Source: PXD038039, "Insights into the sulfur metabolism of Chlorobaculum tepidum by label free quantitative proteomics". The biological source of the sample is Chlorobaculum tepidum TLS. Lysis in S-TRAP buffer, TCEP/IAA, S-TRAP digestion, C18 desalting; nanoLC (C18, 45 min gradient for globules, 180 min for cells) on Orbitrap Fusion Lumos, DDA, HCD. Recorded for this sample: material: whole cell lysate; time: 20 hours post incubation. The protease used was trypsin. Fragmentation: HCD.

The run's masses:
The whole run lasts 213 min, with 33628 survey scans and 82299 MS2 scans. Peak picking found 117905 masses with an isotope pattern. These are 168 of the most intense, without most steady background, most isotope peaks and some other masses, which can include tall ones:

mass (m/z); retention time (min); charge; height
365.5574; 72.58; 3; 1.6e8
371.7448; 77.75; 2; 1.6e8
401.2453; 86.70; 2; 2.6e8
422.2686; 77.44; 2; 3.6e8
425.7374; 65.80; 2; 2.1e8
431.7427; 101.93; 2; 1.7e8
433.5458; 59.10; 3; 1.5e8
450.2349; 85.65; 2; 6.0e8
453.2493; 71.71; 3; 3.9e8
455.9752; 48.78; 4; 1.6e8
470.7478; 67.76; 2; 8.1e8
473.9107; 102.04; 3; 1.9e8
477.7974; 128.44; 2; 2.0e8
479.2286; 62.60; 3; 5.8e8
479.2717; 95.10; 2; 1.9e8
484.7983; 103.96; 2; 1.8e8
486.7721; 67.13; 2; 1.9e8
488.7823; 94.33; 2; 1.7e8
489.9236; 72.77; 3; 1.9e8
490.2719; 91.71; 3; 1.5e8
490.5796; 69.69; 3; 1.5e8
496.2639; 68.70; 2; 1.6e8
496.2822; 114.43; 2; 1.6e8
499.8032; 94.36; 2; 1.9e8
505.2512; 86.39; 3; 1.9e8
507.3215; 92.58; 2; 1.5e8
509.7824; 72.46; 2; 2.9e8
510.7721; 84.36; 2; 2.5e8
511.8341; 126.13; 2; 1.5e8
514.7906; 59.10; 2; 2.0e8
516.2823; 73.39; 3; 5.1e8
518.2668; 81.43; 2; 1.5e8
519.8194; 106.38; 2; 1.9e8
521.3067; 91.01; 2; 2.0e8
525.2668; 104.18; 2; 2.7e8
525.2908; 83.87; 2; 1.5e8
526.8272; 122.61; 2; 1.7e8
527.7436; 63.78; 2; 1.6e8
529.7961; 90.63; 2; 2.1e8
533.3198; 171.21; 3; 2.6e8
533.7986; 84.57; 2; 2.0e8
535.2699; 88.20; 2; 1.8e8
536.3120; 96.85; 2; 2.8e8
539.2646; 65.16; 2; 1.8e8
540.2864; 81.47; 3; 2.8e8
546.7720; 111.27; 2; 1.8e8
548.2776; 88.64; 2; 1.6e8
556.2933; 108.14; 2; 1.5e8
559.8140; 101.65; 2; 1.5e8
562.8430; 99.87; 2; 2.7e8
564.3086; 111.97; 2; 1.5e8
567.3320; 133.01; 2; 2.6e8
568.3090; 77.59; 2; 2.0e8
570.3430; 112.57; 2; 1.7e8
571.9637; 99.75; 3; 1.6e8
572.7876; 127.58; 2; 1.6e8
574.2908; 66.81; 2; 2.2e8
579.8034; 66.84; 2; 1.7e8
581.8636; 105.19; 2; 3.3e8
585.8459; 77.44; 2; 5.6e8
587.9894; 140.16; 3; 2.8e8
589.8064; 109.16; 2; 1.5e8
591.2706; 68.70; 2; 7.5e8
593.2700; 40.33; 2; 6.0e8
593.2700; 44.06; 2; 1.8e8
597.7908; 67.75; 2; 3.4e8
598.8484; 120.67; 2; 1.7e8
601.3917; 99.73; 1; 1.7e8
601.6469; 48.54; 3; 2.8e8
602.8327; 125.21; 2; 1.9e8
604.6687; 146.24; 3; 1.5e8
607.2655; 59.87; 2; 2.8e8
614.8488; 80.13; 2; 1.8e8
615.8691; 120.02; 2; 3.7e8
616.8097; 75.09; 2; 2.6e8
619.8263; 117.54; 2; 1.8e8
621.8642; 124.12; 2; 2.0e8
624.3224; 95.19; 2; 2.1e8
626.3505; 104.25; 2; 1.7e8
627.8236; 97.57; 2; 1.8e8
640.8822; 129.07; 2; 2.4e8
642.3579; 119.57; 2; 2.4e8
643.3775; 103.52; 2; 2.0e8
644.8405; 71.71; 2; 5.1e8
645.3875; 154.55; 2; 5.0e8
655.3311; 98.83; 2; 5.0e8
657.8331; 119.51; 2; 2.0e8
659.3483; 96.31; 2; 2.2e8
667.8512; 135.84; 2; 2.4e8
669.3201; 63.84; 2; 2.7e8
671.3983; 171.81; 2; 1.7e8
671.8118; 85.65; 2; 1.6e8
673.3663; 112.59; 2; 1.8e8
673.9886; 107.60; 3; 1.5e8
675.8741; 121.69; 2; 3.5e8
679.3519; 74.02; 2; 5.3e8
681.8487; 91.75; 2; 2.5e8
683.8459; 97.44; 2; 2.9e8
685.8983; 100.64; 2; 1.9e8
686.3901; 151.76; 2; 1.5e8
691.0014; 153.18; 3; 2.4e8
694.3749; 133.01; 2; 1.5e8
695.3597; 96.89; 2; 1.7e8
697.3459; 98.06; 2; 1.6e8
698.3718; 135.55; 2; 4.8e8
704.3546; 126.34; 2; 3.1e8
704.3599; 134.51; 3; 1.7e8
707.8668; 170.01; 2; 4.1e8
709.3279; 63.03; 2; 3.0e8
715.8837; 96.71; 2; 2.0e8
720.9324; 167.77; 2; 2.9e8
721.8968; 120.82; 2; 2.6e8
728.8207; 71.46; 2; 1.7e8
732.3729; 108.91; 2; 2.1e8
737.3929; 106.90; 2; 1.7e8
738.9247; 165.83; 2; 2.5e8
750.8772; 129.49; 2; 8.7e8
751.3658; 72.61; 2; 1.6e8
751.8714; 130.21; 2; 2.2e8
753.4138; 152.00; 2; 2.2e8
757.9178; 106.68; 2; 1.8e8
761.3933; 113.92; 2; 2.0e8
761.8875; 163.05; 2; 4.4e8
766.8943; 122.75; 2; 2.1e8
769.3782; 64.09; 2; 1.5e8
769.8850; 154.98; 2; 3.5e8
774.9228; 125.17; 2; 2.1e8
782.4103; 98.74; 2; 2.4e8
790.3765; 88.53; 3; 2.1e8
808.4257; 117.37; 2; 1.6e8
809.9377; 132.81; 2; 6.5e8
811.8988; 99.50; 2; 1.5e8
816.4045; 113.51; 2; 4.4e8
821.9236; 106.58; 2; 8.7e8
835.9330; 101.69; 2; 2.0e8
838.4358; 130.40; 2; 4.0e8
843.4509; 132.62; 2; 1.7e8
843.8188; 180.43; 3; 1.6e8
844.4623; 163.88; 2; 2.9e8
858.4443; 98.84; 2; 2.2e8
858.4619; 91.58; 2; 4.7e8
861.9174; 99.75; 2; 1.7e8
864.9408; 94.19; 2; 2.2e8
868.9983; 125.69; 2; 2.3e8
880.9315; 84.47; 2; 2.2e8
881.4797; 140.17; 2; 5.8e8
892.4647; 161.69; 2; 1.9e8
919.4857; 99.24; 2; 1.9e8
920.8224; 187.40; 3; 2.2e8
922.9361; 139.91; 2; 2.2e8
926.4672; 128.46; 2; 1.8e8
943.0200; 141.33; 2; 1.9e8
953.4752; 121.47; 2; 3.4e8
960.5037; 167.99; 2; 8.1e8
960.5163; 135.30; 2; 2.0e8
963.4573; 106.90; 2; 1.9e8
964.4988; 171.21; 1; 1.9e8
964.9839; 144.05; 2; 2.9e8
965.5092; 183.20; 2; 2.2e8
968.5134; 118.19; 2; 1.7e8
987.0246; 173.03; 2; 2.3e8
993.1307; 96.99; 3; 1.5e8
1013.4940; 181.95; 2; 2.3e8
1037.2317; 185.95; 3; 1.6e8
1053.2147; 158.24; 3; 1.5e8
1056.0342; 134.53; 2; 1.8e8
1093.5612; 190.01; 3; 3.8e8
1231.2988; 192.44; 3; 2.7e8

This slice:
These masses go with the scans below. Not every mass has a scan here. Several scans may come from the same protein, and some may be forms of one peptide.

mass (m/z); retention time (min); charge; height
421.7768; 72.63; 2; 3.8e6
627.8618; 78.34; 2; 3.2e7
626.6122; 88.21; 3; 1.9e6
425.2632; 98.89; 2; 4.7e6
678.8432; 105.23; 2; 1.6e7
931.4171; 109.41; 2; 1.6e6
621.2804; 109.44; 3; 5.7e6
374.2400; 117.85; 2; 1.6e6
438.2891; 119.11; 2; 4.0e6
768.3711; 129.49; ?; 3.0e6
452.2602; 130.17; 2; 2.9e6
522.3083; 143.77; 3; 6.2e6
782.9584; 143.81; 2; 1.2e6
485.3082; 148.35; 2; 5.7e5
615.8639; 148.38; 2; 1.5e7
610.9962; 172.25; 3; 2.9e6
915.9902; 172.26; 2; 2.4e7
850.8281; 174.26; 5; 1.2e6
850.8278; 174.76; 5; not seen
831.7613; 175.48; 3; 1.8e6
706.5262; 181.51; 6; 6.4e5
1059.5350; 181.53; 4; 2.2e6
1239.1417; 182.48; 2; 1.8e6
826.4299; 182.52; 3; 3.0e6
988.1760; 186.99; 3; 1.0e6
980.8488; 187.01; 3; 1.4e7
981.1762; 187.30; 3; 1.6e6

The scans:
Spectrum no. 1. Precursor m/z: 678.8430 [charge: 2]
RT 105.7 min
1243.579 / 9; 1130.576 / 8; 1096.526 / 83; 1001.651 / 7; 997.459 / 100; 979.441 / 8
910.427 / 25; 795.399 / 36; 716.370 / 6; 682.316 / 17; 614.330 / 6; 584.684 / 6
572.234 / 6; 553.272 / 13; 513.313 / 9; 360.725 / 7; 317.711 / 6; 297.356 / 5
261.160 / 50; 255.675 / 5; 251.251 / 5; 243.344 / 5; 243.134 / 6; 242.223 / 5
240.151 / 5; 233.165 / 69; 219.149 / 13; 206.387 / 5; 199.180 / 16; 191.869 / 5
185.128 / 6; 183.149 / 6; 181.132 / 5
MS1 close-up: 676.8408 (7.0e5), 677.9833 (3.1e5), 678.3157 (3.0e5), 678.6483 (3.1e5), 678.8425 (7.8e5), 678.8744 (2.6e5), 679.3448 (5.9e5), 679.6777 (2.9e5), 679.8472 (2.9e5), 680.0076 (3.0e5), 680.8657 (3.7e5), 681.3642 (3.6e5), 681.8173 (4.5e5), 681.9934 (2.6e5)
Matched peaks: y4 = 553.272, y5 = 682.316, y6 = 795.399, y7 = 910.427, y8 = 997.459, y9 = 1096.526, b2 = 261.160, y8-H2O = 979.441, a2 = 233.165, int IE = 243.134
Sequence: IFVSDIEQSYR, high

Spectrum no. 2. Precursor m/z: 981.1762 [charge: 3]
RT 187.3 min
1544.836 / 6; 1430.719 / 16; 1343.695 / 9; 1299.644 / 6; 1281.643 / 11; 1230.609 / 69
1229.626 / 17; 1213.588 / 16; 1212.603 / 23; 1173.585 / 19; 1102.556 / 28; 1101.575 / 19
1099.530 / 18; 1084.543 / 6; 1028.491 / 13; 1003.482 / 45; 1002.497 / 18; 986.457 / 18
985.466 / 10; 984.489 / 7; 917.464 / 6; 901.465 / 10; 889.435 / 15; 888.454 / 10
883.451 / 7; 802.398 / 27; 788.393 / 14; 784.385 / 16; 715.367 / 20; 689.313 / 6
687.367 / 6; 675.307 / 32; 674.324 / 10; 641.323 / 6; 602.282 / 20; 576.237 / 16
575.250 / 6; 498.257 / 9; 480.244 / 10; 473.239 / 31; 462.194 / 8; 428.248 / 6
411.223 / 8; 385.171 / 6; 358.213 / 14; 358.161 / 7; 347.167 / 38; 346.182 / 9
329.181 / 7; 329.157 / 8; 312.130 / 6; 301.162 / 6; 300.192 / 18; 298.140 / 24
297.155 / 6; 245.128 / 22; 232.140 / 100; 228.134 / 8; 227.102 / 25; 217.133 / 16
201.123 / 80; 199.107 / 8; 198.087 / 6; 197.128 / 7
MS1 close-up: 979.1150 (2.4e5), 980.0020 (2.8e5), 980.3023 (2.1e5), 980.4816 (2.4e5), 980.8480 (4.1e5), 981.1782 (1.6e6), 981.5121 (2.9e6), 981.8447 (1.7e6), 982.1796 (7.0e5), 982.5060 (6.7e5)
Matched peaks: y2 = 232.140, y3 = 347.167, y4 = 462.194, y5 = 576.237, y6 = 675.307, y7 = 788.393, y8 = 889.435, y9 = 1003.482, y10 = 1102.556, y11 = 1173.585, y12 = 1230.609, y13 = 1343.695, y14 = 1430.719, b2 = 201.123, b3 = 300.192, b8 = 901.465, b10 = 1101.575, y3-H2O = 329.157, y9-H2O = 985.466, y9-NH3 = 986.457, y10-H2O = 1084.543, y12-H2O = 1212.603, y12-NH3 = 1213.588, b8-H2O = 883.451, int VP = 197.128, int PE-CO = 199.107, int PF-CO = 217.133, int PE = 227.102, int GAV = 228.134, int PF = 245.128, int PEA = 298.140, int NTI = 329.181, int LDE = 358.161, int PFL = 358.213, int SPEA = 385.171, int PEAL = 411.223, int VNTI = 428.248, int PFLD = 473.239, int PEALS = 498.257, int PFLDE = 602.282, int PFLDEL = 715.367
Sequence: TVVPFLDELSPEALSIGAVNTIVNDN(+0.98)GR, high

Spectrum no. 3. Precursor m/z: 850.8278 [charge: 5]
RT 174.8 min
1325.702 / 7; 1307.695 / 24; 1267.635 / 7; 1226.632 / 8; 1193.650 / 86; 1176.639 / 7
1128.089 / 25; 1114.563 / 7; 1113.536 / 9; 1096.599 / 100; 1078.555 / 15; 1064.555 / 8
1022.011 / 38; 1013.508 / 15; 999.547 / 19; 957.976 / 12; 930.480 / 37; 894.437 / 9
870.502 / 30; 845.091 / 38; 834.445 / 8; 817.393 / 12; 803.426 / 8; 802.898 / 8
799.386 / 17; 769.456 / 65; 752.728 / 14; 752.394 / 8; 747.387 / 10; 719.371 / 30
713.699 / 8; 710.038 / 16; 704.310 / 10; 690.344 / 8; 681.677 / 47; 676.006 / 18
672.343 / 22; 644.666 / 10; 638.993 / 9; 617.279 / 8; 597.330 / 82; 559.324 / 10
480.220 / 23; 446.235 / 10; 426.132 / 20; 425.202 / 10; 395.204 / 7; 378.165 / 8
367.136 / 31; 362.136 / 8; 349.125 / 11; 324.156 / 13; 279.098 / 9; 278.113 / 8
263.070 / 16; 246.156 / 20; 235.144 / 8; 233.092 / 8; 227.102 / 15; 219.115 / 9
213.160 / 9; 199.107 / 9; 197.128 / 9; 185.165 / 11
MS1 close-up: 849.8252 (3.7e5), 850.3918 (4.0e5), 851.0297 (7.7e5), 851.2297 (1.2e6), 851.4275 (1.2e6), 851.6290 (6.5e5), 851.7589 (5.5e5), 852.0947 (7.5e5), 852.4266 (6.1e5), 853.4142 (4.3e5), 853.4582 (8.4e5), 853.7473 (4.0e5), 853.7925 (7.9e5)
Matched peaks: y2 = 246.156, y4 = 446.235, y5 = 559.324, y7 = 769.456, y8 = 870.502, y9 = 999.547, y10 = 1096.599, y11 = 1193.650, y11^2 = 597.330, y12 = 1307.695, b3 = 367.136, b4 = 480.220, b5 = 617.279, b6 = 704.310, b7 = 817.393, b8 = 930.480, b13^2 = 690.344, b15^2 = 803.426, b18^2 = 957.976, b18^3 = 638.993, b19^2 = 1022.011, b19^3 = 681.677, b20^2 = 1078.555, b20^3 = 719.371, b21^2 = 1128.089, b21^3 = 752.394, b23^3 = 845.091, b3-H2O = 349.125, b7-H2O = 799.386, int IV-CO = 185.165, int PT = 199.107, int IV = 213.160, int PE = 227.102, int DM(+15.99) = 263.070, int YN = 278.113, int YD = 279.098, int PPE = 324.156, int DM(+15.99)V = 362.136, int VYD = 378.165, int PPET = 425.202, int YDM(+15.99) = 426.132, b21^3 M+1 = 752.728
Sequence: NDHIHSILPTGHGLLHDGQIVYDM(+15.99)VYNPPETPLLAEAR isolated at M+1, high

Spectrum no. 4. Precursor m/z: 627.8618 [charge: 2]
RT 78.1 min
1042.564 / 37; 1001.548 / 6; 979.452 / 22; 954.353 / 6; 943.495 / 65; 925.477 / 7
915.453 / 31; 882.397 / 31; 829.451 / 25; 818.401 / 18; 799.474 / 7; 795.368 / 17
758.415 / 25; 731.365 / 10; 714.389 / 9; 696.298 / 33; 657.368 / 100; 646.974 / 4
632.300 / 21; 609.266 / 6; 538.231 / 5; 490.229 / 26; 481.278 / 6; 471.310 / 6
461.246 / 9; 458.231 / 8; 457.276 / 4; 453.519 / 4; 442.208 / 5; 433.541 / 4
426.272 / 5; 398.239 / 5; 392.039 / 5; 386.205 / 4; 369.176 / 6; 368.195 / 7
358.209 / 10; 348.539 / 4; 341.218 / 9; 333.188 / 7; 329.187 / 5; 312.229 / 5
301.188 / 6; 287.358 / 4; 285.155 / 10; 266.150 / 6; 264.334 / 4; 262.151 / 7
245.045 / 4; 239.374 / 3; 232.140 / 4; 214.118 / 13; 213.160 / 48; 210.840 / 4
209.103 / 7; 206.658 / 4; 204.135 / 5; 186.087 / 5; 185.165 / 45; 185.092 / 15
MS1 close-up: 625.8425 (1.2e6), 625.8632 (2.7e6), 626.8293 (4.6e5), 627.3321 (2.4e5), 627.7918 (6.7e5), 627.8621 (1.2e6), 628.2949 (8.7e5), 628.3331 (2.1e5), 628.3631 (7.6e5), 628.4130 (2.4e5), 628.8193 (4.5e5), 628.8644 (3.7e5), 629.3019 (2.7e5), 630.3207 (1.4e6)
Matched peaks: y2 = 232.140, y5 = 461.246, y7 = 657.368, y7^2 = 329.187, y8 = 758.415, y9 = 829.451, y10 = 943.495, y11 = 1042.564, b2 = 213.160, b3 = 312.229, b4 = 426.272, y10-H2O = 925.477, a2 = 185.165, int NA = 186.087, int VN = 214.118, int VNA = 285.155, int VNAT = 386.205, int LVNA = 398.239
Sequence: VLVNATPVGTAGR, high
Probably mixed in: AGFPSVSAM(+15.99)ESR/2 at m/z 627.79, with y2 = 262.151, y4 = 538.231, y5 = 609.266, y6 = 696.298, y7 = 795.368, y8 = 882.397, y9 = 979.452

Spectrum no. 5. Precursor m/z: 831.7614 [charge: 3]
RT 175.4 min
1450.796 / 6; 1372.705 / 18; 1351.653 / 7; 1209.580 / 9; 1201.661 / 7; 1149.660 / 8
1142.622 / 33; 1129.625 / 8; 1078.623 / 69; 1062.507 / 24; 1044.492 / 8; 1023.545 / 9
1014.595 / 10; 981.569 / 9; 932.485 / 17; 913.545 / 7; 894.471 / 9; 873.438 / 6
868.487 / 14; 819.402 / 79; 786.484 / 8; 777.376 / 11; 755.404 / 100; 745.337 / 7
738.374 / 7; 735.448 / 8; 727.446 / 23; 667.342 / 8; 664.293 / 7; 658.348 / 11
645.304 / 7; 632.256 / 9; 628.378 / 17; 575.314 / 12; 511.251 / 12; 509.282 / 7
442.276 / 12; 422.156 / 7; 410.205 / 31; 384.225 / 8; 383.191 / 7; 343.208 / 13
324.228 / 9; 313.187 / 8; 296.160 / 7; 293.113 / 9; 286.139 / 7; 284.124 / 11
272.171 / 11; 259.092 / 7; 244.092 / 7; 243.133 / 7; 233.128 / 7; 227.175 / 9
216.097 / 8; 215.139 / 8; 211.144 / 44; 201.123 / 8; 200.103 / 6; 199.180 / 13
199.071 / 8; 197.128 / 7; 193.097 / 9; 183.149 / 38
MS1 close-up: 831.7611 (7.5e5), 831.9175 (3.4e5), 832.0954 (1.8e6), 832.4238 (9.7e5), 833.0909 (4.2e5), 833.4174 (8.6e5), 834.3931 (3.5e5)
Matched peaks: y5 = 575.314, y7 = 819.402, y7^2 = 410.205, y8 = 932.485, y10 = 1142.622, b2 = 227.175, b7 = 777.376, b10 = 1062.507, b11 = 1209.580, b13 = 1351.653, y6-CH4SO = 658.348, y7-CH4SO = 755.404, y8-CH4SO = 868.487, y9-CH4SO = 981.569, y10-CH4SO = 1078.623, y11-CH4SO = 1149.660, b8-NH3 = 873.438, b10-H2O = 1044.492, a2 = 199.180, int IDG = 286.139, int PLL = 324.228
Sequence: LLGYNTDIDGFAAPLLPM(+15.99)AESIR, fairly high

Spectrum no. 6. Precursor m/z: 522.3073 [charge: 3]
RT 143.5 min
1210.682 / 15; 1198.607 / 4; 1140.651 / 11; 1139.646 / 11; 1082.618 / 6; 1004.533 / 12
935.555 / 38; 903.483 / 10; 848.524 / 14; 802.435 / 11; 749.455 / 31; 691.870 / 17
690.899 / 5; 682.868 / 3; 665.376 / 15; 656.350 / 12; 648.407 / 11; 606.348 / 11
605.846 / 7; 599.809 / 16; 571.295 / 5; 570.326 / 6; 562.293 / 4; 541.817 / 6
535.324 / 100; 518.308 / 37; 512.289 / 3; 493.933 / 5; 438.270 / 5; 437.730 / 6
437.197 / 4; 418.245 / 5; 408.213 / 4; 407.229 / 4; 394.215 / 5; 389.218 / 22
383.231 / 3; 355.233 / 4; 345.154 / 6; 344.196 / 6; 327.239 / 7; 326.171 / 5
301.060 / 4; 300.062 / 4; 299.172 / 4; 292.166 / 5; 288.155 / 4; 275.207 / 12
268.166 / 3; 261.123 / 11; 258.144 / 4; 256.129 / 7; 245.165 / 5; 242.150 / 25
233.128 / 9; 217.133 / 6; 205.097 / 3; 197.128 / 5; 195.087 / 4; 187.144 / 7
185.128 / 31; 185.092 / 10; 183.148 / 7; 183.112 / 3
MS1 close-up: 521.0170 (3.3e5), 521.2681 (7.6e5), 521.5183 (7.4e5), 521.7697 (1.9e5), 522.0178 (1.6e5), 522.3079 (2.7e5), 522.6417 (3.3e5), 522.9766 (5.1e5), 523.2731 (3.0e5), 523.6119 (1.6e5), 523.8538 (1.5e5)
Matched peaks: y2 = 275.207, y3 = 438.270, y4 = 535.324, y4^2 = 268.166, y5 = 648.407, y6 = 749.455, y7 = 848.524, y8 = 935.555, y9 = 1082.618, y9^2 = 541.817, y10 = 1139.646, y10^2 = 570.326, y11 = 1210.682, y11^2 = 605.846, y13^2 = 690.899, b2 = 185.128, b3 = 242.150, b4 = 355.233, a4 = 327.239, int GF = 205.097, int PY-CO = 233.128, int PY = 261.123, int SVT = 288.155, int YK = 292.166, int GIAG = 299.172, int PYK = 389.218, y10 M+1 = 1140.651
Sequence: ALGIAGFSVTIPYKK, high

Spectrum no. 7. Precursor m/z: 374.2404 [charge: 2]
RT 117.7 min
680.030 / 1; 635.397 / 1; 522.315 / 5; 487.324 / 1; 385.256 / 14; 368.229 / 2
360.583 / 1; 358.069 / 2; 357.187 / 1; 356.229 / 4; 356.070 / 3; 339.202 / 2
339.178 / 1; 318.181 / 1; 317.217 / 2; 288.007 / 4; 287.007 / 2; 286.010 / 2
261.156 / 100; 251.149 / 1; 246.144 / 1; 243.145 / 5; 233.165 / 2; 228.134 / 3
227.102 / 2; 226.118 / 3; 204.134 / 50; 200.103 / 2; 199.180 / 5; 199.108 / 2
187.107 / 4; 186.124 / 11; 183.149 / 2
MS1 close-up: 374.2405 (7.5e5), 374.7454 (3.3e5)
Matched peaks: y2 = 204.134, y3 = 317.217, y5 = 487.324, b2 = 261.156, b3 = 318.181, y2-H2O = 186.124, y2-NH3 = 187.107, b2-H2O = 243.145, a2 = 233.165
Sequence: IFGLIGK, fairly high

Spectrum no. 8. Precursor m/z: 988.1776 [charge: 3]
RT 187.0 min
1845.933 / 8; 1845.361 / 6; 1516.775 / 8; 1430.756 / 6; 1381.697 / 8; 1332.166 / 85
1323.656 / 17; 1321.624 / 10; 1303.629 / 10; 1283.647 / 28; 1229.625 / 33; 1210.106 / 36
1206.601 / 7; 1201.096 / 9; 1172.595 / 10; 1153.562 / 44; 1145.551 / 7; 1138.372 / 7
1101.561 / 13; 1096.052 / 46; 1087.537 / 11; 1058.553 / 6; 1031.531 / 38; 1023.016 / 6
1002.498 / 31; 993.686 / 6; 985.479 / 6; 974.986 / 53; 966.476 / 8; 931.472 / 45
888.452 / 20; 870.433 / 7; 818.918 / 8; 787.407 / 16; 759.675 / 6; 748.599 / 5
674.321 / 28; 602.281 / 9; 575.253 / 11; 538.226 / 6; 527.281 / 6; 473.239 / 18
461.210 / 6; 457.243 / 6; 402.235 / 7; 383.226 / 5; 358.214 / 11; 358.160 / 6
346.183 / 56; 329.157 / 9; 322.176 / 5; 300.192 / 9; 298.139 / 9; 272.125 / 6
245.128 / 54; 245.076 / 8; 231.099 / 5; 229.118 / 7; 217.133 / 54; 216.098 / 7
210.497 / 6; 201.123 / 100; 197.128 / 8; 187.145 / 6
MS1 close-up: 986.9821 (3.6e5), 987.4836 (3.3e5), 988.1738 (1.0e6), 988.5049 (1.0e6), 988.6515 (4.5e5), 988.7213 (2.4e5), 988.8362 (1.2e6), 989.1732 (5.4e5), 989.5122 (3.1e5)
Matched peaks: y3 = 346.183, y4 = 461.210, y5 = 575.253, y6 = 674.321, y7 = 787.407, y8 = 888.452, y9 = 1002.498, y10 = 1101.561, y11 = 1172.595, y12 = 1229.625, y18^2 = 931.472, y19^2 = 974.986, y20^2 = 1031.531, y21^2 = 1096.052, y22^2 = 1153.562, y23^2 = 1210.106, y24^2 = 1283.647, y25^2 = 1332.166, y26^2 = 1381.697, b2 = 201.123, b3 = 300.192, y3-NH3 = 329.157, y19-NH3^2 = 966.476, y20-NH3^2 = 1023.016, y21-NH3^2 = 1087.537, y23-H2O^2 = 1201.096, y25-NH3^2 = 1323.656, int VP = 197.128, int NT = 216.098, int PF-CO = 217.133, int LD = 229.118, int DE = 245.076, int PF = 245.128, int LDE = 358.160, int PFL = 358.214, int PFLD = 473.239, int PFLDE = 602.281
Sequence: TVVPFLDELSPEALSIGAVNTIVNDNGR + a sodium ion in place of a proton (+21.982 Da) (site open), fairly high

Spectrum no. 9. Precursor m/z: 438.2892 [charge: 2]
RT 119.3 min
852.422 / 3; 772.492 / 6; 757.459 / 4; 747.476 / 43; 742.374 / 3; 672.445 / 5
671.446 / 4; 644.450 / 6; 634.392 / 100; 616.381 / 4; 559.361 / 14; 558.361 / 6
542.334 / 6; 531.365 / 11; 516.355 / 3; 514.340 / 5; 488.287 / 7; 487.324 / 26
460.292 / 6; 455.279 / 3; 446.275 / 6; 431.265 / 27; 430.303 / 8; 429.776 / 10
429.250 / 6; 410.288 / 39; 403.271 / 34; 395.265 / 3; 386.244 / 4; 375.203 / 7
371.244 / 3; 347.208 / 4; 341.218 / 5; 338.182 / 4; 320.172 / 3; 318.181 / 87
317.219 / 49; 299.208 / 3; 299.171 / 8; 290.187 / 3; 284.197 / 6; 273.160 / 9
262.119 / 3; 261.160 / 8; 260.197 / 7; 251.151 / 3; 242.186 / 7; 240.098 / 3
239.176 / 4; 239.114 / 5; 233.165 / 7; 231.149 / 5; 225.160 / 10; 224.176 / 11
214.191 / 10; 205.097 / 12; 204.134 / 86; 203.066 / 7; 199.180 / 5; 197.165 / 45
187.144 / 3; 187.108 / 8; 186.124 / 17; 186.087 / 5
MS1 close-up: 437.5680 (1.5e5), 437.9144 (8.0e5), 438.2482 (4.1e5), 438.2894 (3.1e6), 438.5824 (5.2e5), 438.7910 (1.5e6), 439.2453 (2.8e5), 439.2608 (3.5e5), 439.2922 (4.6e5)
Compared with scan 7, this peptide measures about 128.10 Da heavier. Shared peaks include that scan's y2, y3 and y5. Moved by the same mass: scan 7's b3 to 446.275 (b4 here).
Matched peaks: y2 = 204.134, y3 = 317.219, y4 = 430.303, y5 = 487.324, y6 = 634.392, y7 = 747.476, b2 = 242.186, b4 = 446.275, b5 = 559.361, b6 = 672.445, y2-H2O = 186.124, y2-NH3 = 187.108, y3-H2O = 299.208, b2-H2O = 224.176, b2-NH3 = 225.160, b3-H2O = 371.244, b4-NH3 = 429.250, b5-NH3 = 542.334, a2 = 214.191, a5 = 531.365, a6 = 644.450, precursor-NH3^2 = 429.776, int FG = 205.097, int IF-CO = 233.165, int IF = 261.160, int GLI = 284.197, int IFG = 318.181, int GLIG = 341.218, int IFGL = 431.265
Sequence: KIFGLIGK, high

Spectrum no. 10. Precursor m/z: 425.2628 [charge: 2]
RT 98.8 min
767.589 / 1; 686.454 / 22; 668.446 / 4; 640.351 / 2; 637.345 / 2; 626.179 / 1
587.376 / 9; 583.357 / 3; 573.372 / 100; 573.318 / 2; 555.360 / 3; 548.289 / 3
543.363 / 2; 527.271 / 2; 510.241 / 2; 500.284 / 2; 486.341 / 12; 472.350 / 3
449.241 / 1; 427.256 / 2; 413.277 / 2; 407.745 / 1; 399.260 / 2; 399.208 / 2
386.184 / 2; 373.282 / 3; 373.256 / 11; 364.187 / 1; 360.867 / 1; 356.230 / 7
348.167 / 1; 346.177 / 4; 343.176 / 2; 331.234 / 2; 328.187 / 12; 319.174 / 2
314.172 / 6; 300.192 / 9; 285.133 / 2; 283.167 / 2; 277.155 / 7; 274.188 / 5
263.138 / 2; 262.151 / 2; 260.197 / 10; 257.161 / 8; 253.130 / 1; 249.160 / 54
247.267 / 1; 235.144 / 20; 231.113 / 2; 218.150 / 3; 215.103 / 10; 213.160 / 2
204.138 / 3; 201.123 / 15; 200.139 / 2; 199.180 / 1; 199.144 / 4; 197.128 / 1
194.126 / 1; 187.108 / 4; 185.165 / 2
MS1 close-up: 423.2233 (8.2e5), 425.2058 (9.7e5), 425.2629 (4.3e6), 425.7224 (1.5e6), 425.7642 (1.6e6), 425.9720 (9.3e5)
Matched peaks: y2 = 274.188, y3 = 373.256, y4 = 486.341, y5 = 573.372, y6 = 686.454, b2 = 277.155, b3 = 364.187, y2-NH3 = 257.161, y3-NH3 = 356.230, y5-H2O = 555.360, y6-H2O = 668.446, b3-H2O = 346.177, a2 = 249.160, int IV-CO = 185.165, int VV = 199.144, int LS = 201.123, int IV = 213.160, int SIV = 300.192, int SIVV = 399.260, int LSIV = 413.277
Sequence: YLSIVVR, high

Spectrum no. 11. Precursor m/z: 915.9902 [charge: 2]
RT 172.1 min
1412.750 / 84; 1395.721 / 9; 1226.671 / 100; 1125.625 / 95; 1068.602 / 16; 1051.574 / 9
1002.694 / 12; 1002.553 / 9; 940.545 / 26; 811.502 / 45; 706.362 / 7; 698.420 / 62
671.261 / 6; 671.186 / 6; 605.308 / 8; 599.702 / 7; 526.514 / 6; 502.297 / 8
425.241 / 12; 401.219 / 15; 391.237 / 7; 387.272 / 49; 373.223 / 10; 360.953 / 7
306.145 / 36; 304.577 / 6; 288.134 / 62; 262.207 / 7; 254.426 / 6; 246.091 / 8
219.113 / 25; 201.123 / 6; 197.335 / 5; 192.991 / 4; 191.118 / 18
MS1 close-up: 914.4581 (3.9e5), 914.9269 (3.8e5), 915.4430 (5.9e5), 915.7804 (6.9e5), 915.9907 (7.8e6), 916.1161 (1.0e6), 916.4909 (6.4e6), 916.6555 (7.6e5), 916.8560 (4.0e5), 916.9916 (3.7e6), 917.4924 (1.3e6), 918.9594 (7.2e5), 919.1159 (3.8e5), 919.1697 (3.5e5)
Matched peaks: y3 = 387.272, y4 = 502.297, y6 = 698.420, y7 = 811.502, y8 = 940.545, y9 = 1068.602, y10 = 1125.625, y11 = 1226.671, y12 = 1412.750, b2 = 219.113, b3 = 306.145, b5 = 605.308, b6 = 706.362, y9-NH3 = 1051.574, y12-NH3 = 1395.721, b3-H2O = 288.134, b4-H2O = 401.219, a2 = 191.118, int SI = 201.123, int LPVD = 425.241
Sequence: AFSIWTGQELPVDLVR, high

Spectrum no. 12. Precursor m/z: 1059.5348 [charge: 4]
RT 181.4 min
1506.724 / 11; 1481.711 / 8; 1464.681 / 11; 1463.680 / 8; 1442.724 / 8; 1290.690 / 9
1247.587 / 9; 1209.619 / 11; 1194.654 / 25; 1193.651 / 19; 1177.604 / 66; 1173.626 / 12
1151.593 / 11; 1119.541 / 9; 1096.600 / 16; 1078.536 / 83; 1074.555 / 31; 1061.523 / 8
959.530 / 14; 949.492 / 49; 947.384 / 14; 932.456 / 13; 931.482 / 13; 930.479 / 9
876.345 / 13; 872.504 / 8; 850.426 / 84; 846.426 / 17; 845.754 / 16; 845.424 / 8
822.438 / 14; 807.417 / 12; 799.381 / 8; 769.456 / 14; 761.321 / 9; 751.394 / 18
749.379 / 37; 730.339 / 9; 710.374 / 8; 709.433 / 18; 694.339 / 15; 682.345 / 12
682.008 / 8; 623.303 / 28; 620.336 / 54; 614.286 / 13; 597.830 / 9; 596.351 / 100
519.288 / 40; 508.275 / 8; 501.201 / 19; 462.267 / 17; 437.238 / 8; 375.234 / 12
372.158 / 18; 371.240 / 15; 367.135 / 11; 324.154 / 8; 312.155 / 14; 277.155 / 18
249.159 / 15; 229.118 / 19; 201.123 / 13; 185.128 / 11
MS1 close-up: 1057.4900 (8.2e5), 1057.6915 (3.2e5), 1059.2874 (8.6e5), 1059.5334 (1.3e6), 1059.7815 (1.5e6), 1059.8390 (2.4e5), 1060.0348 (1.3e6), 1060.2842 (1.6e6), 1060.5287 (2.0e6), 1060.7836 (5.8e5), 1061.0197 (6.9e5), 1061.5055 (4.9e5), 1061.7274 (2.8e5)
Matched peaks: y7 = 769.456, y10 = 1096.600, y11 = 1193.651, b3 = 367.135, b8 = 930.479, b22^2 = 1209.619, b7-H2O = 799.381, b8 M+1 = 931.482, y11 M+1 = 1194.654
Sequence: NDHIHSILPTGHGLLHDGQIVYDMVYNPPETPLLAEAR isolated at M+2, low

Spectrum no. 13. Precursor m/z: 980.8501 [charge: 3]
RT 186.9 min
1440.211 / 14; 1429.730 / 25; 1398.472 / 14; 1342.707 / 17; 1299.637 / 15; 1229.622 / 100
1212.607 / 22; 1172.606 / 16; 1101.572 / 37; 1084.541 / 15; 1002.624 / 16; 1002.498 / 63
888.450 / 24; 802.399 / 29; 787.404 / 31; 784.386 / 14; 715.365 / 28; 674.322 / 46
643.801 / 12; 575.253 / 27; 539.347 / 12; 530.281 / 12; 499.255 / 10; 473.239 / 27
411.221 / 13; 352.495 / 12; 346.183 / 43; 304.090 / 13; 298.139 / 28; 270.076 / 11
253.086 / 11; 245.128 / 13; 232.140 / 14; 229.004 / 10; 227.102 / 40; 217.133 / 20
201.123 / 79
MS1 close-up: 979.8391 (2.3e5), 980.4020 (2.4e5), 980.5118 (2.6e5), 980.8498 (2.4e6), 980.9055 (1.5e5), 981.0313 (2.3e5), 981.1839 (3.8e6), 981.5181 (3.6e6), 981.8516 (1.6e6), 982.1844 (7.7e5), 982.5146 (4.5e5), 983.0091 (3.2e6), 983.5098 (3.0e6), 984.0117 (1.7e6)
Compared with scan 2, this peptide measures about 0.98 Da lighter. Recurring here: that scan's b2, b10 and y2. Moved by the same mass: that scan's y3 to 346.183, y5 to 575.253, y6 to 674.322, y7 to 787.404, y8 to 888.450.
Matched peaks: y2 = 232.140, y3 = 346.183, y5 = 575.253, y6 = 674.322, y7 = 787.404, y8 = 888.450, y9 = 1002.498, y11 = 1172.606, y12 = 1229.622, y13 = 1342.707, y14 = 1429.730, y14^2 = 715.365, b2 = 201.123, b10 = 1101.572, y10-NH3 = 1084.541, int PF-CO = 217.133, int PE = 227.102, int PF = 245.128, int PEA = 298.139, int PEAL = 411.221, int PFLD = 473.239
Sequence: TVVPFLDELSPEALSIGAVNTIVNDNGR, fairly high

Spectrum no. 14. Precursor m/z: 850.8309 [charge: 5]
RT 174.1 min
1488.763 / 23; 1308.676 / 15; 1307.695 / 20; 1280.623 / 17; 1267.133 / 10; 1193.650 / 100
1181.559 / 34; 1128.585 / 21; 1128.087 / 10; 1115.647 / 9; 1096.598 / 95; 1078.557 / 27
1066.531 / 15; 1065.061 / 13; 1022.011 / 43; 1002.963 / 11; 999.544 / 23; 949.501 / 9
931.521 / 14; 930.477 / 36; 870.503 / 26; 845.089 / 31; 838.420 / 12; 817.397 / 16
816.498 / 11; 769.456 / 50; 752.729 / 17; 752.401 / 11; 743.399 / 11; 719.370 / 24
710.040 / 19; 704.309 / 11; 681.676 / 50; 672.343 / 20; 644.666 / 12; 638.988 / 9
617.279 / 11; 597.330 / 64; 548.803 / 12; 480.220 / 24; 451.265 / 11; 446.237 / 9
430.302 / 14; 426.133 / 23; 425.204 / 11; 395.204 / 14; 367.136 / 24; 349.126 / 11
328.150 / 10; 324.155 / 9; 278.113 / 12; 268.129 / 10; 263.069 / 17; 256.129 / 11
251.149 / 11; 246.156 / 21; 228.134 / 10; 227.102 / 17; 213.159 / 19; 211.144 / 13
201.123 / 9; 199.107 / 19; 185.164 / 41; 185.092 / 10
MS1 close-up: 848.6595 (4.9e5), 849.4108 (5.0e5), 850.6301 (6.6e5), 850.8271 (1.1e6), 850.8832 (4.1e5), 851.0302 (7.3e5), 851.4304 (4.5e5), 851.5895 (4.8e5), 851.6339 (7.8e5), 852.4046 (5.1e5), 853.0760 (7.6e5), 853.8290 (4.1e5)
Matched peaks: y2 = 246.156, y4 = 446.237, y7 = 769.456, y8 = 870.503, y9 = 999.544, y10 = 1096.598, y10^2 = 548.803, y11 = 1193.650, y11^2 = 597.330, y12 = 1307.695, b3 = 367.136, b4 = 480.220, b5 = 617.279, b6 = 704.309, b7 = 817.397, b8 = 930.477, b10 = 1128.585, b18^3 = 638.988, b19^2 = 1022.011, b19^3 = 681.676, b20^2 = 1078.557, b20^3 = 719.370, b21^2 = 1128.087, b23^2 = 1267.133, b23^3 = 845.089, b3-H2O = 349.126, int IV-CO = 185.164, int PT = 199.107, int SI = 201.123, int LP = 211.144, int IV = 213.159, int PE = 227.102, int HI = 251.149, int PTG = 256.129, int DM(+15.99) = 263.069, int YN = 278.113, int PPE = 324.155, int PET = 328.150, int PPET = 425.204, int YDM(+15.99) = 426.133, int IHSI = 451.265
Sequence: NDHIHSILPTGHGLLHDGQIVYDM(+15.99)VYNPPETPLLAEAR isolated at M+1, fairly high

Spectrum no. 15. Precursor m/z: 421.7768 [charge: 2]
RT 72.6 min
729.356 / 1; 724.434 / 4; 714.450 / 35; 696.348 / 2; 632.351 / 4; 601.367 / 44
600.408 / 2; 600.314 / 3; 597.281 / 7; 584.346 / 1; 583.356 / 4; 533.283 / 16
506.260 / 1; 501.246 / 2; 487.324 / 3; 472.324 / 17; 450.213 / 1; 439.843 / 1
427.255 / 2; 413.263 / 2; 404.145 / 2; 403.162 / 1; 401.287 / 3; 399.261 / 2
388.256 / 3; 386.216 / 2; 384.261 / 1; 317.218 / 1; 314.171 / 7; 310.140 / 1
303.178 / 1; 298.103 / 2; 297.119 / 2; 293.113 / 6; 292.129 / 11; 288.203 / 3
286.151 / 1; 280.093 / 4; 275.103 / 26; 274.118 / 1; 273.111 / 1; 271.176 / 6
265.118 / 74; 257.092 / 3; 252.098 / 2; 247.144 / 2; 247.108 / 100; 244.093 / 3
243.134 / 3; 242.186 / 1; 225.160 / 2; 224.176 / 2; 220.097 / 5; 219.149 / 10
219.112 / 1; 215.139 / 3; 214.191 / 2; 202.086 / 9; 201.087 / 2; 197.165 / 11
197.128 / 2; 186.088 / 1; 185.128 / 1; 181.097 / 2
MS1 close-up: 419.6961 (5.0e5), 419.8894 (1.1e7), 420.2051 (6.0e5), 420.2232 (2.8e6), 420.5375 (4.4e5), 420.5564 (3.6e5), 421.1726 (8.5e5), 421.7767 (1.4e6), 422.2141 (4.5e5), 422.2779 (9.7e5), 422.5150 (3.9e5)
Matched peaks: y2 = 288.203, y3 = 401.287, y4 = 472.324, y5 = 601.367, y6 = 714.450, b2 = 242.186, y2-NH3 = 271.176, y3-NH3 = 384.261, y5-H2O = 583.356, y5-NH3 = 584.346, b2-H2O = 224.176, b2-NH3 = 225.160, a2 = 214.191, precursor-NH3^2 = 413.263, int IEA = 314.171, int IEAI = 427.255
Sequence: KIEAIIR, high

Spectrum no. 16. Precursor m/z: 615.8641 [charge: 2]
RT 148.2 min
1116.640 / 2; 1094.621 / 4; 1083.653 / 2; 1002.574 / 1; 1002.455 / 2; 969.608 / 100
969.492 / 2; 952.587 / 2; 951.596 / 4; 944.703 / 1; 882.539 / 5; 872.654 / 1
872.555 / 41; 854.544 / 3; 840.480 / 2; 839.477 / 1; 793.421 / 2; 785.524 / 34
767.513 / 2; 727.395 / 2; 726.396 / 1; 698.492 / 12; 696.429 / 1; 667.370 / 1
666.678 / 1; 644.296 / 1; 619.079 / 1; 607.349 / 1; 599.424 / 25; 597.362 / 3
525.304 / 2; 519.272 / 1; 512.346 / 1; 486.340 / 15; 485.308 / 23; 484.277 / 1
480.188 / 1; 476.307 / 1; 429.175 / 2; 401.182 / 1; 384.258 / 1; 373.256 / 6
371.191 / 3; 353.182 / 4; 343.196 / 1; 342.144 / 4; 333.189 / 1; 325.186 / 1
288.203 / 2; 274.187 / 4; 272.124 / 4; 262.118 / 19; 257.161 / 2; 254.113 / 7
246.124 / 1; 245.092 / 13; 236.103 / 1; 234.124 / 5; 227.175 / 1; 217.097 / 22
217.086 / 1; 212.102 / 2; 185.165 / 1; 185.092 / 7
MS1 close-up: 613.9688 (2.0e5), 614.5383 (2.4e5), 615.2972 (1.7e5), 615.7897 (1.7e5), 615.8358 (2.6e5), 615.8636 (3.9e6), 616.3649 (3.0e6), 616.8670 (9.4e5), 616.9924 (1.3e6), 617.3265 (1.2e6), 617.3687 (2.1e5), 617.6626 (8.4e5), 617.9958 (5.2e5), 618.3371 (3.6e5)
Matched peaks: y2 = 274.187, y3 = 373.256, y4 = 486.340, y5 = 599.424, y6 = 698.492, y7 = 785.524, y8 = 872.555, y9 = 969.608, y9^2 = 485.308, y10 = 1083.653, b2 = 262.118, y2-NH3 = 257.161, y7-H2O = 767.513, y7-H2O^2 = 384.258, y8-H2O = 854.544, y9-H2O = 951.596, y9-NH3 = 952.587, y9-H2O^2 = 476.307, b2-NH3 = 245.092, b3-NH3 = 342.144, b4-NH3 = 429.175, a2 = 234.124, precursor-NH3^2 = 607.349, int PS = 185.092, int NP = 212.102, int LL = 227.175, int PSS-H2O = 254.113, int PSS = 272.124, int PSSV = 371.191, int PSSVL = 484.277, int PSSVLL = 597.362
Sequence: FNPSSVLLVVR, high

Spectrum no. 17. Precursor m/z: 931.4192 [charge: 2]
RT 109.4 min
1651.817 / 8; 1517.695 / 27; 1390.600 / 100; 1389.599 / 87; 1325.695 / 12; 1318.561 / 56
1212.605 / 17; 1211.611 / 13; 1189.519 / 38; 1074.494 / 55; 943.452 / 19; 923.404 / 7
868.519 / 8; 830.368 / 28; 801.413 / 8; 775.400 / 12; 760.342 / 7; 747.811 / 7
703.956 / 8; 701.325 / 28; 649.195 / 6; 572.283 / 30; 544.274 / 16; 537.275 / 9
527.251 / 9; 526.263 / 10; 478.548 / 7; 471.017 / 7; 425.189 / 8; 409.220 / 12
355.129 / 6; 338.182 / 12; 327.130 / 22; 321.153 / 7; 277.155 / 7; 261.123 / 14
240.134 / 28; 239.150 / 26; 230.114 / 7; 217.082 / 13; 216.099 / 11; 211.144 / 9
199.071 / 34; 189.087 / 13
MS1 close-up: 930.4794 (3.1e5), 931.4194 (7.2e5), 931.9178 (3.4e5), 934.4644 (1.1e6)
Matched peaks: y2 = 338.182, y3 = 409.220, y4 = 572.283, y5 = 701.325, y6 = 830.368, y7 = 943.452, y8 = 1074.494, y9 = 1189.519, y10 = 1318.561, y11 = 1389.599, y12 = 1517.695, b2 = 217.082, b5 = 544.274, y2-NH3 = 321.153, b2-H2O = 199.071, b3-H2O = 327.130, b5-H2O = 526.263, b5-NH3 = 527.251, a2 = 189.087, int TQ = 230.114, y11 M+1 = 1390.600
Sequence: DTQKAEDMLEEYAYR, high

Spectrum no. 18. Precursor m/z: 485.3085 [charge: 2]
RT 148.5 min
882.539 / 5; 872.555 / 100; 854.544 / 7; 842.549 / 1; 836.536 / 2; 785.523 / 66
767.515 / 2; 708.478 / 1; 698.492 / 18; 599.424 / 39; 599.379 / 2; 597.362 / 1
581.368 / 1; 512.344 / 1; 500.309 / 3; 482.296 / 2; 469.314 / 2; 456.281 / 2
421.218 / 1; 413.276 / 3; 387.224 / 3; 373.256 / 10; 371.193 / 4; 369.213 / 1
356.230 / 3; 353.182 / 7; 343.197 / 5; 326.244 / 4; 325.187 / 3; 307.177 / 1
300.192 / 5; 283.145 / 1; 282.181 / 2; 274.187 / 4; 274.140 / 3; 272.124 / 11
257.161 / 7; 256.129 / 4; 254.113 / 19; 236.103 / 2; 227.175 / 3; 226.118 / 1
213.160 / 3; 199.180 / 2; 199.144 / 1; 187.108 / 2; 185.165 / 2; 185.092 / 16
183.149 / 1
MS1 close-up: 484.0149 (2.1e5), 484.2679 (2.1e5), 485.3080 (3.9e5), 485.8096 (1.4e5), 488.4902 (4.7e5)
Against scan 16, the neutral mass is about 261.11 Da lighter. The two peak together, so the shorter may have broken off the longer in the ion source. The peaks in common include scan 16's y2, y3, y5, y6, y7 and y8.
Matched peaks: y2 = 274.187, y3 = 373.256, y5 = 599.424, y6 = 698.492, y7 = 785.523, y8 = 872.555, b2 = 185.092, b3 = 272.124, b4 = 371.193, b6 = 597.362, y2-NH3 = 257.161, y3-NH3 = 356.230, y4-NH3 = 469.314, y7-H2O = 767.515, y8-H2O = 854.544, b3-H2O = 254.113, b4-H2O = 353.182, a4 = 343.197, int VL-CO = 185.165, int SV = 187.108, int VV = 199.144, int LL-CO = 199.180, int VL = 213.160, int LL = 227.175, int SSV-H2O = 256.129, int SSV = 274.140, int SVL-H2O = 282.181, int SVL = 300.192, int VLL = 326.244, int SSVL = 387.224, int SVLL = 413.276
Sequence: PSSVLLVVR, high

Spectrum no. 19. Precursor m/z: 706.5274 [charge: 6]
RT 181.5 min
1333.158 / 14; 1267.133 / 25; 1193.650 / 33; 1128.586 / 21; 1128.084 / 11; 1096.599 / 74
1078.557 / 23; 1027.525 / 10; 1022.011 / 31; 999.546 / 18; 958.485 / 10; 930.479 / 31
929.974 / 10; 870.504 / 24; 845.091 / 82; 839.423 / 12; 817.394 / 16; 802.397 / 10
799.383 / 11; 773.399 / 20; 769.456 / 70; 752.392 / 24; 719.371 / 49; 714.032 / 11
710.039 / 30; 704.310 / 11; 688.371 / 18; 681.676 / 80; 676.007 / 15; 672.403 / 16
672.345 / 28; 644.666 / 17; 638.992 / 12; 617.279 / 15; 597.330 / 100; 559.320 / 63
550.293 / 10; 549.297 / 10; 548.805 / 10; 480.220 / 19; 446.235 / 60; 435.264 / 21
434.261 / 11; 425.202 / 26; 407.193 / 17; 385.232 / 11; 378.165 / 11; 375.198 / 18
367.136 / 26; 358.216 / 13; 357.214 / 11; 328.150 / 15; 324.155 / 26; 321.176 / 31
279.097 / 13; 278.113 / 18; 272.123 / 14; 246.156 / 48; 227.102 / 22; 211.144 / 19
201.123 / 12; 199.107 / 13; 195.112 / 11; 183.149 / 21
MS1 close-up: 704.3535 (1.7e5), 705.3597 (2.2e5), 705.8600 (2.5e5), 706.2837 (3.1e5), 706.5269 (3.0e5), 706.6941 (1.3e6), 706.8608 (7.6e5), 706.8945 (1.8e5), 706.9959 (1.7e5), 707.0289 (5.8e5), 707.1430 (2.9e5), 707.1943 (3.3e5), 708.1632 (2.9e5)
Matched peaks: y2 = 246.156, y3 = 375.198, y4 = 446.235, y5 = 559.320, y6 = 672.403, y7 = 769.456, y7^2 = 385.232, y8 = 870.504, y9 = 999.546, y10 = 1096.599, y10^2 = 548.805, y11 = 1193.650, y11^2 = 597.330, b3 = 367.136, b4 = 480.220, b5 = 617.279, b6 = 704.310, b7 = 817.394, b8 = 930.479, b9 = 1027.525, b10 = 1128.586, b18^3 = 638.992, b19^2 = 1022.011, b19^3 = 681.676, b20^2 = 1078.557, b20^3 = 719.371, b21^2 = 1128.084, b21^3 = 752.392, b23^2 = 1267.133, b23^3 = 845.091, b7-H2O = 799.383, int LP-CO = 183.149, int PP = 195.112, int PT = 199.107, int SI = 201.123, int LP = 211.144, int PE = 227.102, int AEA = 272.123, int YN = 278.113, int YD = 279.097, int PPE = 324.155, int PET = 328.150, int VYD = 378.165, int PPET = 425.202
Sequence: NDHIHSILPTGHGLLHDGQIVYDMVYNPPETPLLAEAR isolated at M+1, fairly high

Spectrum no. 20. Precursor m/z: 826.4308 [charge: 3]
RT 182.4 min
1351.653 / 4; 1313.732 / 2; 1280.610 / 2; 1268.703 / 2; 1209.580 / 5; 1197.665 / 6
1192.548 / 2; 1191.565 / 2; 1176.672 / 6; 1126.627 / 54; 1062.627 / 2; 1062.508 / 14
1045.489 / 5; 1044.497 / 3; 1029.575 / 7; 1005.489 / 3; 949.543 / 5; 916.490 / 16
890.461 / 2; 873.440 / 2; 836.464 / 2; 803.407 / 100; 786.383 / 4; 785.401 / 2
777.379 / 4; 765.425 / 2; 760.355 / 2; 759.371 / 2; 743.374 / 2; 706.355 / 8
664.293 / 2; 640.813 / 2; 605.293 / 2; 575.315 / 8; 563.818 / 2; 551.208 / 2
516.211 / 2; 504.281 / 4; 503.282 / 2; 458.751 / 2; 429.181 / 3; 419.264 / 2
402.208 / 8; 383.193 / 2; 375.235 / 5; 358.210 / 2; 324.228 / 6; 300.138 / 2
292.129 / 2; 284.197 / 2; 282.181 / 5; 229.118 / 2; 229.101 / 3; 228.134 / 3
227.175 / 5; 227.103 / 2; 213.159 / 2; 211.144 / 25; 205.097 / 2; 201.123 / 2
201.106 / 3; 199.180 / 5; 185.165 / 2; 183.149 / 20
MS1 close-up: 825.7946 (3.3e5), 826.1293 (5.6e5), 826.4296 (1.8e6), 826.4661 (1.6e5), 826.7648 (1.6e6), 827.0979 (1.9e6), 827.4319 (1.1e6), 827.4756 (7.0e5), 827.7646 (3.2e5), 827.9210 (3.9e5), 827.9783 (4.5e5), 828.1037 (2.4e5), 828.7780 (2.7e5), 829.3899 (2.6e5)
Relative to scan 5, the neutral mass is about 15.99 Da lighter. Recurring here: that scan's b2, b7, b10, b11, b13 and y5. Moved by the same mass, divided by the ion's charge: that scan's y7 to 803.407, y7^2 to 402.208, y8 to 916.490, y10 to 1126.627.
Matched peaks: y3 = 375.235, y4 = 504.281, y5 = 575.315, y6 = 706.355, y7 = 803.407, y7^2 = 402.208, y8 = 916.490, y8^2 = 458.751, y9 = 1029.575, y10 = 1126.627, y10^2 = 563.818, y11 = 1197.665, y12 = 1268.703, b2 = 227.175, b3 = 284.197, b7 = 777.379, b8 = 890.461, b9 = 1005.489, b10 = 1062.508, b11 = 1209.580, b12 = 1280.610, b13 = 1351.653, y3-NH3 = 358.210, y7-H2O = 785.401, y7-NH3 = 786.383, b7-H2O = 759.371, b7-NH3 = 760.355, b8-NH3 = 873.440, b10-H2O = 1044.497, b10-NH3 = 1045.489, b11-H2O = 1191.565, b11-NH3 = 1192.548, a2 = 199.180, int PL-CO = 183.149, int PM-CO = 201.106, int SI = 201.123, int GF = 205.097, int PL = 211.144, int PM = 229.101, int DI = 229.118, int APL = 282.181, int PMA = 300.138, int PLL = 324.228, int PMAE = 429.181, int PMAES = 516.211
Sequence: LLGYNTDIDGFAAPLLPMAESIR, high

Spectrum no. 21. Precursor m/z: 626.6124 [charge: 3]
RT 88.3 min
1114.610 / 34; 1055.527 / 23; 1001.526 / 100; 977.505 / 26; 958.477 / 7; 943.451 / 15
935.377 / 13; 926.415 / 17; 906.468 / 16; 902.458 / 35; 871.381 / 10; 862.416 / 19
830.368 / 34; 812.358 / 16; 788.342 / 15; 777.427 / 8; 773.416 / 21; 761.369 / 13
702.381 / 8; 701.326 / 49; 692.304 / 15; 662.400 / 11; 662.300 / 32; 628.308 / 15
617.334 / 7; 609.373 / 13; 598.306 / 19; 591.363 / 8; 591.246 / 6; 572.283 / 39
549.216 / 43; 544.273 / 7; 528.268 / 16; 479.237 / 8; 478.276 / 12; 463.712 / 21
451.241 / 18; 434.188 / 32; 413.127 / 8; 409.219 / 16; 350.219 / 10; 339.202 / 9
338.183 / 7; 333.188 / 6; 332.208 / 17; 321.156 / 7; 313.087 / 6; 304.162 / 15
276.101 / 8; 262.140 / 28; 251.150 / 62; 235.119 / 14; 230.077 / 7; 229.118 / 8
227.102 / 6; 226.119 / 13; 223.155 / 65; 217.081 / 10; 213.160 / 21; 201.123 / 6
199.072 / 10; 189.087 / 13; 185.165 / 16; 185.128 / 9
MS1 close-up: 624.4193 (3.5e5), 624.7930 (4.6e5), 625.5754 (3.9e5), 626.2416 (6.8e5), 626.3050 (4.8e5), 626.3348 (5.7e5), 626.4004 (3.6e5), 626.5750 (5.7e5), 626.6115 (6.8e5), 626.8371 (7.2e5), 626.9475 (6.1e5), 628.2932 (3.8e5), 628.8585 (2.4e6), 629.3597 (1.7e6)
Against scan 17, this peptide measures about 15.99 Da heavier. Shared peaks include scan 17's b2, b5, y2, y3, y4, y5, y6 and y7.
Matched peaks: y2 = 338.183, y3 = 409.219, y4 = 572.283, y5 = 701.326, y6 = 830.368, y7 = 943.451, b2 = 217.081, b5 = 544.273, b7 = 788.342, b8 = 935.377, y2-NH3 = 321.156, y6-H2O = 812.358, y7-NH3^2 = 463.712, b2-H2O = 199.072, b8-CH4SO = 871.381, a2 = 189.087
Sequence: DTQKAEDM(+15.99)LEEYAYR, high
Probably mixed in: M(+15.99)QAEDAIFVGR/2 at m/z 626.80, with b2 = 276.101, y4 = 478.276, y5 = 591.363, y6 = 662.400, y7 = 777.427, y8 = 906.468, y9 = 977.505

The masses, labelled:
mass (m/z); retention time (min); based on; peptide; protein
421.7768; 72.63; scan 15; KIEAIIR; P-II family protein (Q8KF33)
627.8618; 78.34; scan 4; VLVNATPVGTAGR; aroE
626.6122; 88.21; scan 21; DTQKAEDM(+15.99)LEEYAYR; aroE
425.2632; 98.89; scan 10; YLSIVVR; P-II family protein (Q8KF33)
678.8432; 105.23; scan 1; IFVSDIEQSYR; P-II family protein (Q8KF33)
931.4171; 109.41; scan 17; DTQKAEDMLEEYAYR; aroE
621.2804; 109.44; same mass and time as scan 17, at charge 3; DTQKAEDMLEEYAYR; aroE
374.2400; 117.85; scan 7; IFGLIGK; aroE
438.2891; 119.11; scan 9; KIFGLIGK; aroE
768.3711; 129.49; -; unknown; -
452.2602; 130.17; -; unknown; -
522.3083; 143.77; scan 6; ALGIAGFSVTIPYKK; aroE
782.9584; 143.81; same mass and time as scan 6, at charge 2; ALGIAGFSVTIPYKK; aroE
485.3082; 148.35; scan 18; PSSVLLVVR; aroE
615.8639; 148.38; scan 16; FNPSSVLLVVR; aroE
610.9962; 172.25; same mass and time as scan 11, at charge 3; AFSIWTGQELPVDLVR; aroE
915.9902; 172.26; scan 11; AFSIWTGQELPVDLVR; aroE
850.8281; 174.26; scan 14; NDHIHSILPTGHGLLHDGQIVYDM(+15.99)VYNPPETPLLAEAR isolated at M+1; aroE
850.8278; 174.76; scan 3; NDHIHSILPTGHGLLHDGQIVYDM(+15.99)VYNPPETPLLAEAR isolated at M+1; aroE
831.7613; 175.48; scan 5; LLGYNTDIDGFAAPLLPM(+15.99)AESIR; aroE
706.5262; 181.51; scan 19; NDHIHSILPTGHGLLHDGQIVYDMVYNPPETPLLAEAR isolated at M+1; aroE
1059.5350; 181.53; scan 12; NDHIHSILPTGHGLLHDGQIVYDMVYNPPETPLLAEAR isolated at M+2 (uncertain); aroE, if the peptide is right
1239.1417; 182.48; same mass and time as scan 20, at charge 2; LLGYNTDIDGFAAPLLPMAESIR; aroE
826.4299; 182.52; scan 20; LLGYNTDIDGFAAPLLPMAESIR; aroE
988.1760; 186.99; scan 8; TVVPFLDELSPEALSIGAVNTIVNDNGR plus a sodium ion in place of a proton (+21.982 Da), site not determined; aroE
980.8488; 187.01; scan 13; TVVPFLDELSPEALSIGAVNTIVNDNGR; aroE
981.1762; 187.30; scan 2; TVVPFLDELSPEALSIGAVNTIVNDN(+0.98)GR; aroE

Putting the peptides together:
- Scans 1, 10 and 15: 3 peptides of P-II family protein (CT0499, Q8KF33). These scans cover residues 3-9, 61-67 and 92-102 of its 117 residues.
- Scans 2, 3, 4, 5, 6, 7, 8, 9, 11, 13, 14, 16, 17, 18, 19, 20 and 21: 11 peptides of Shikimate dehydrogenase (NADP(+)) (aroE, Q8KBH8). These scans cover residues 8-15, 59-124, 148-173, 198-248 and 268-283 of its 295 residues. Scan 12 may belong here too.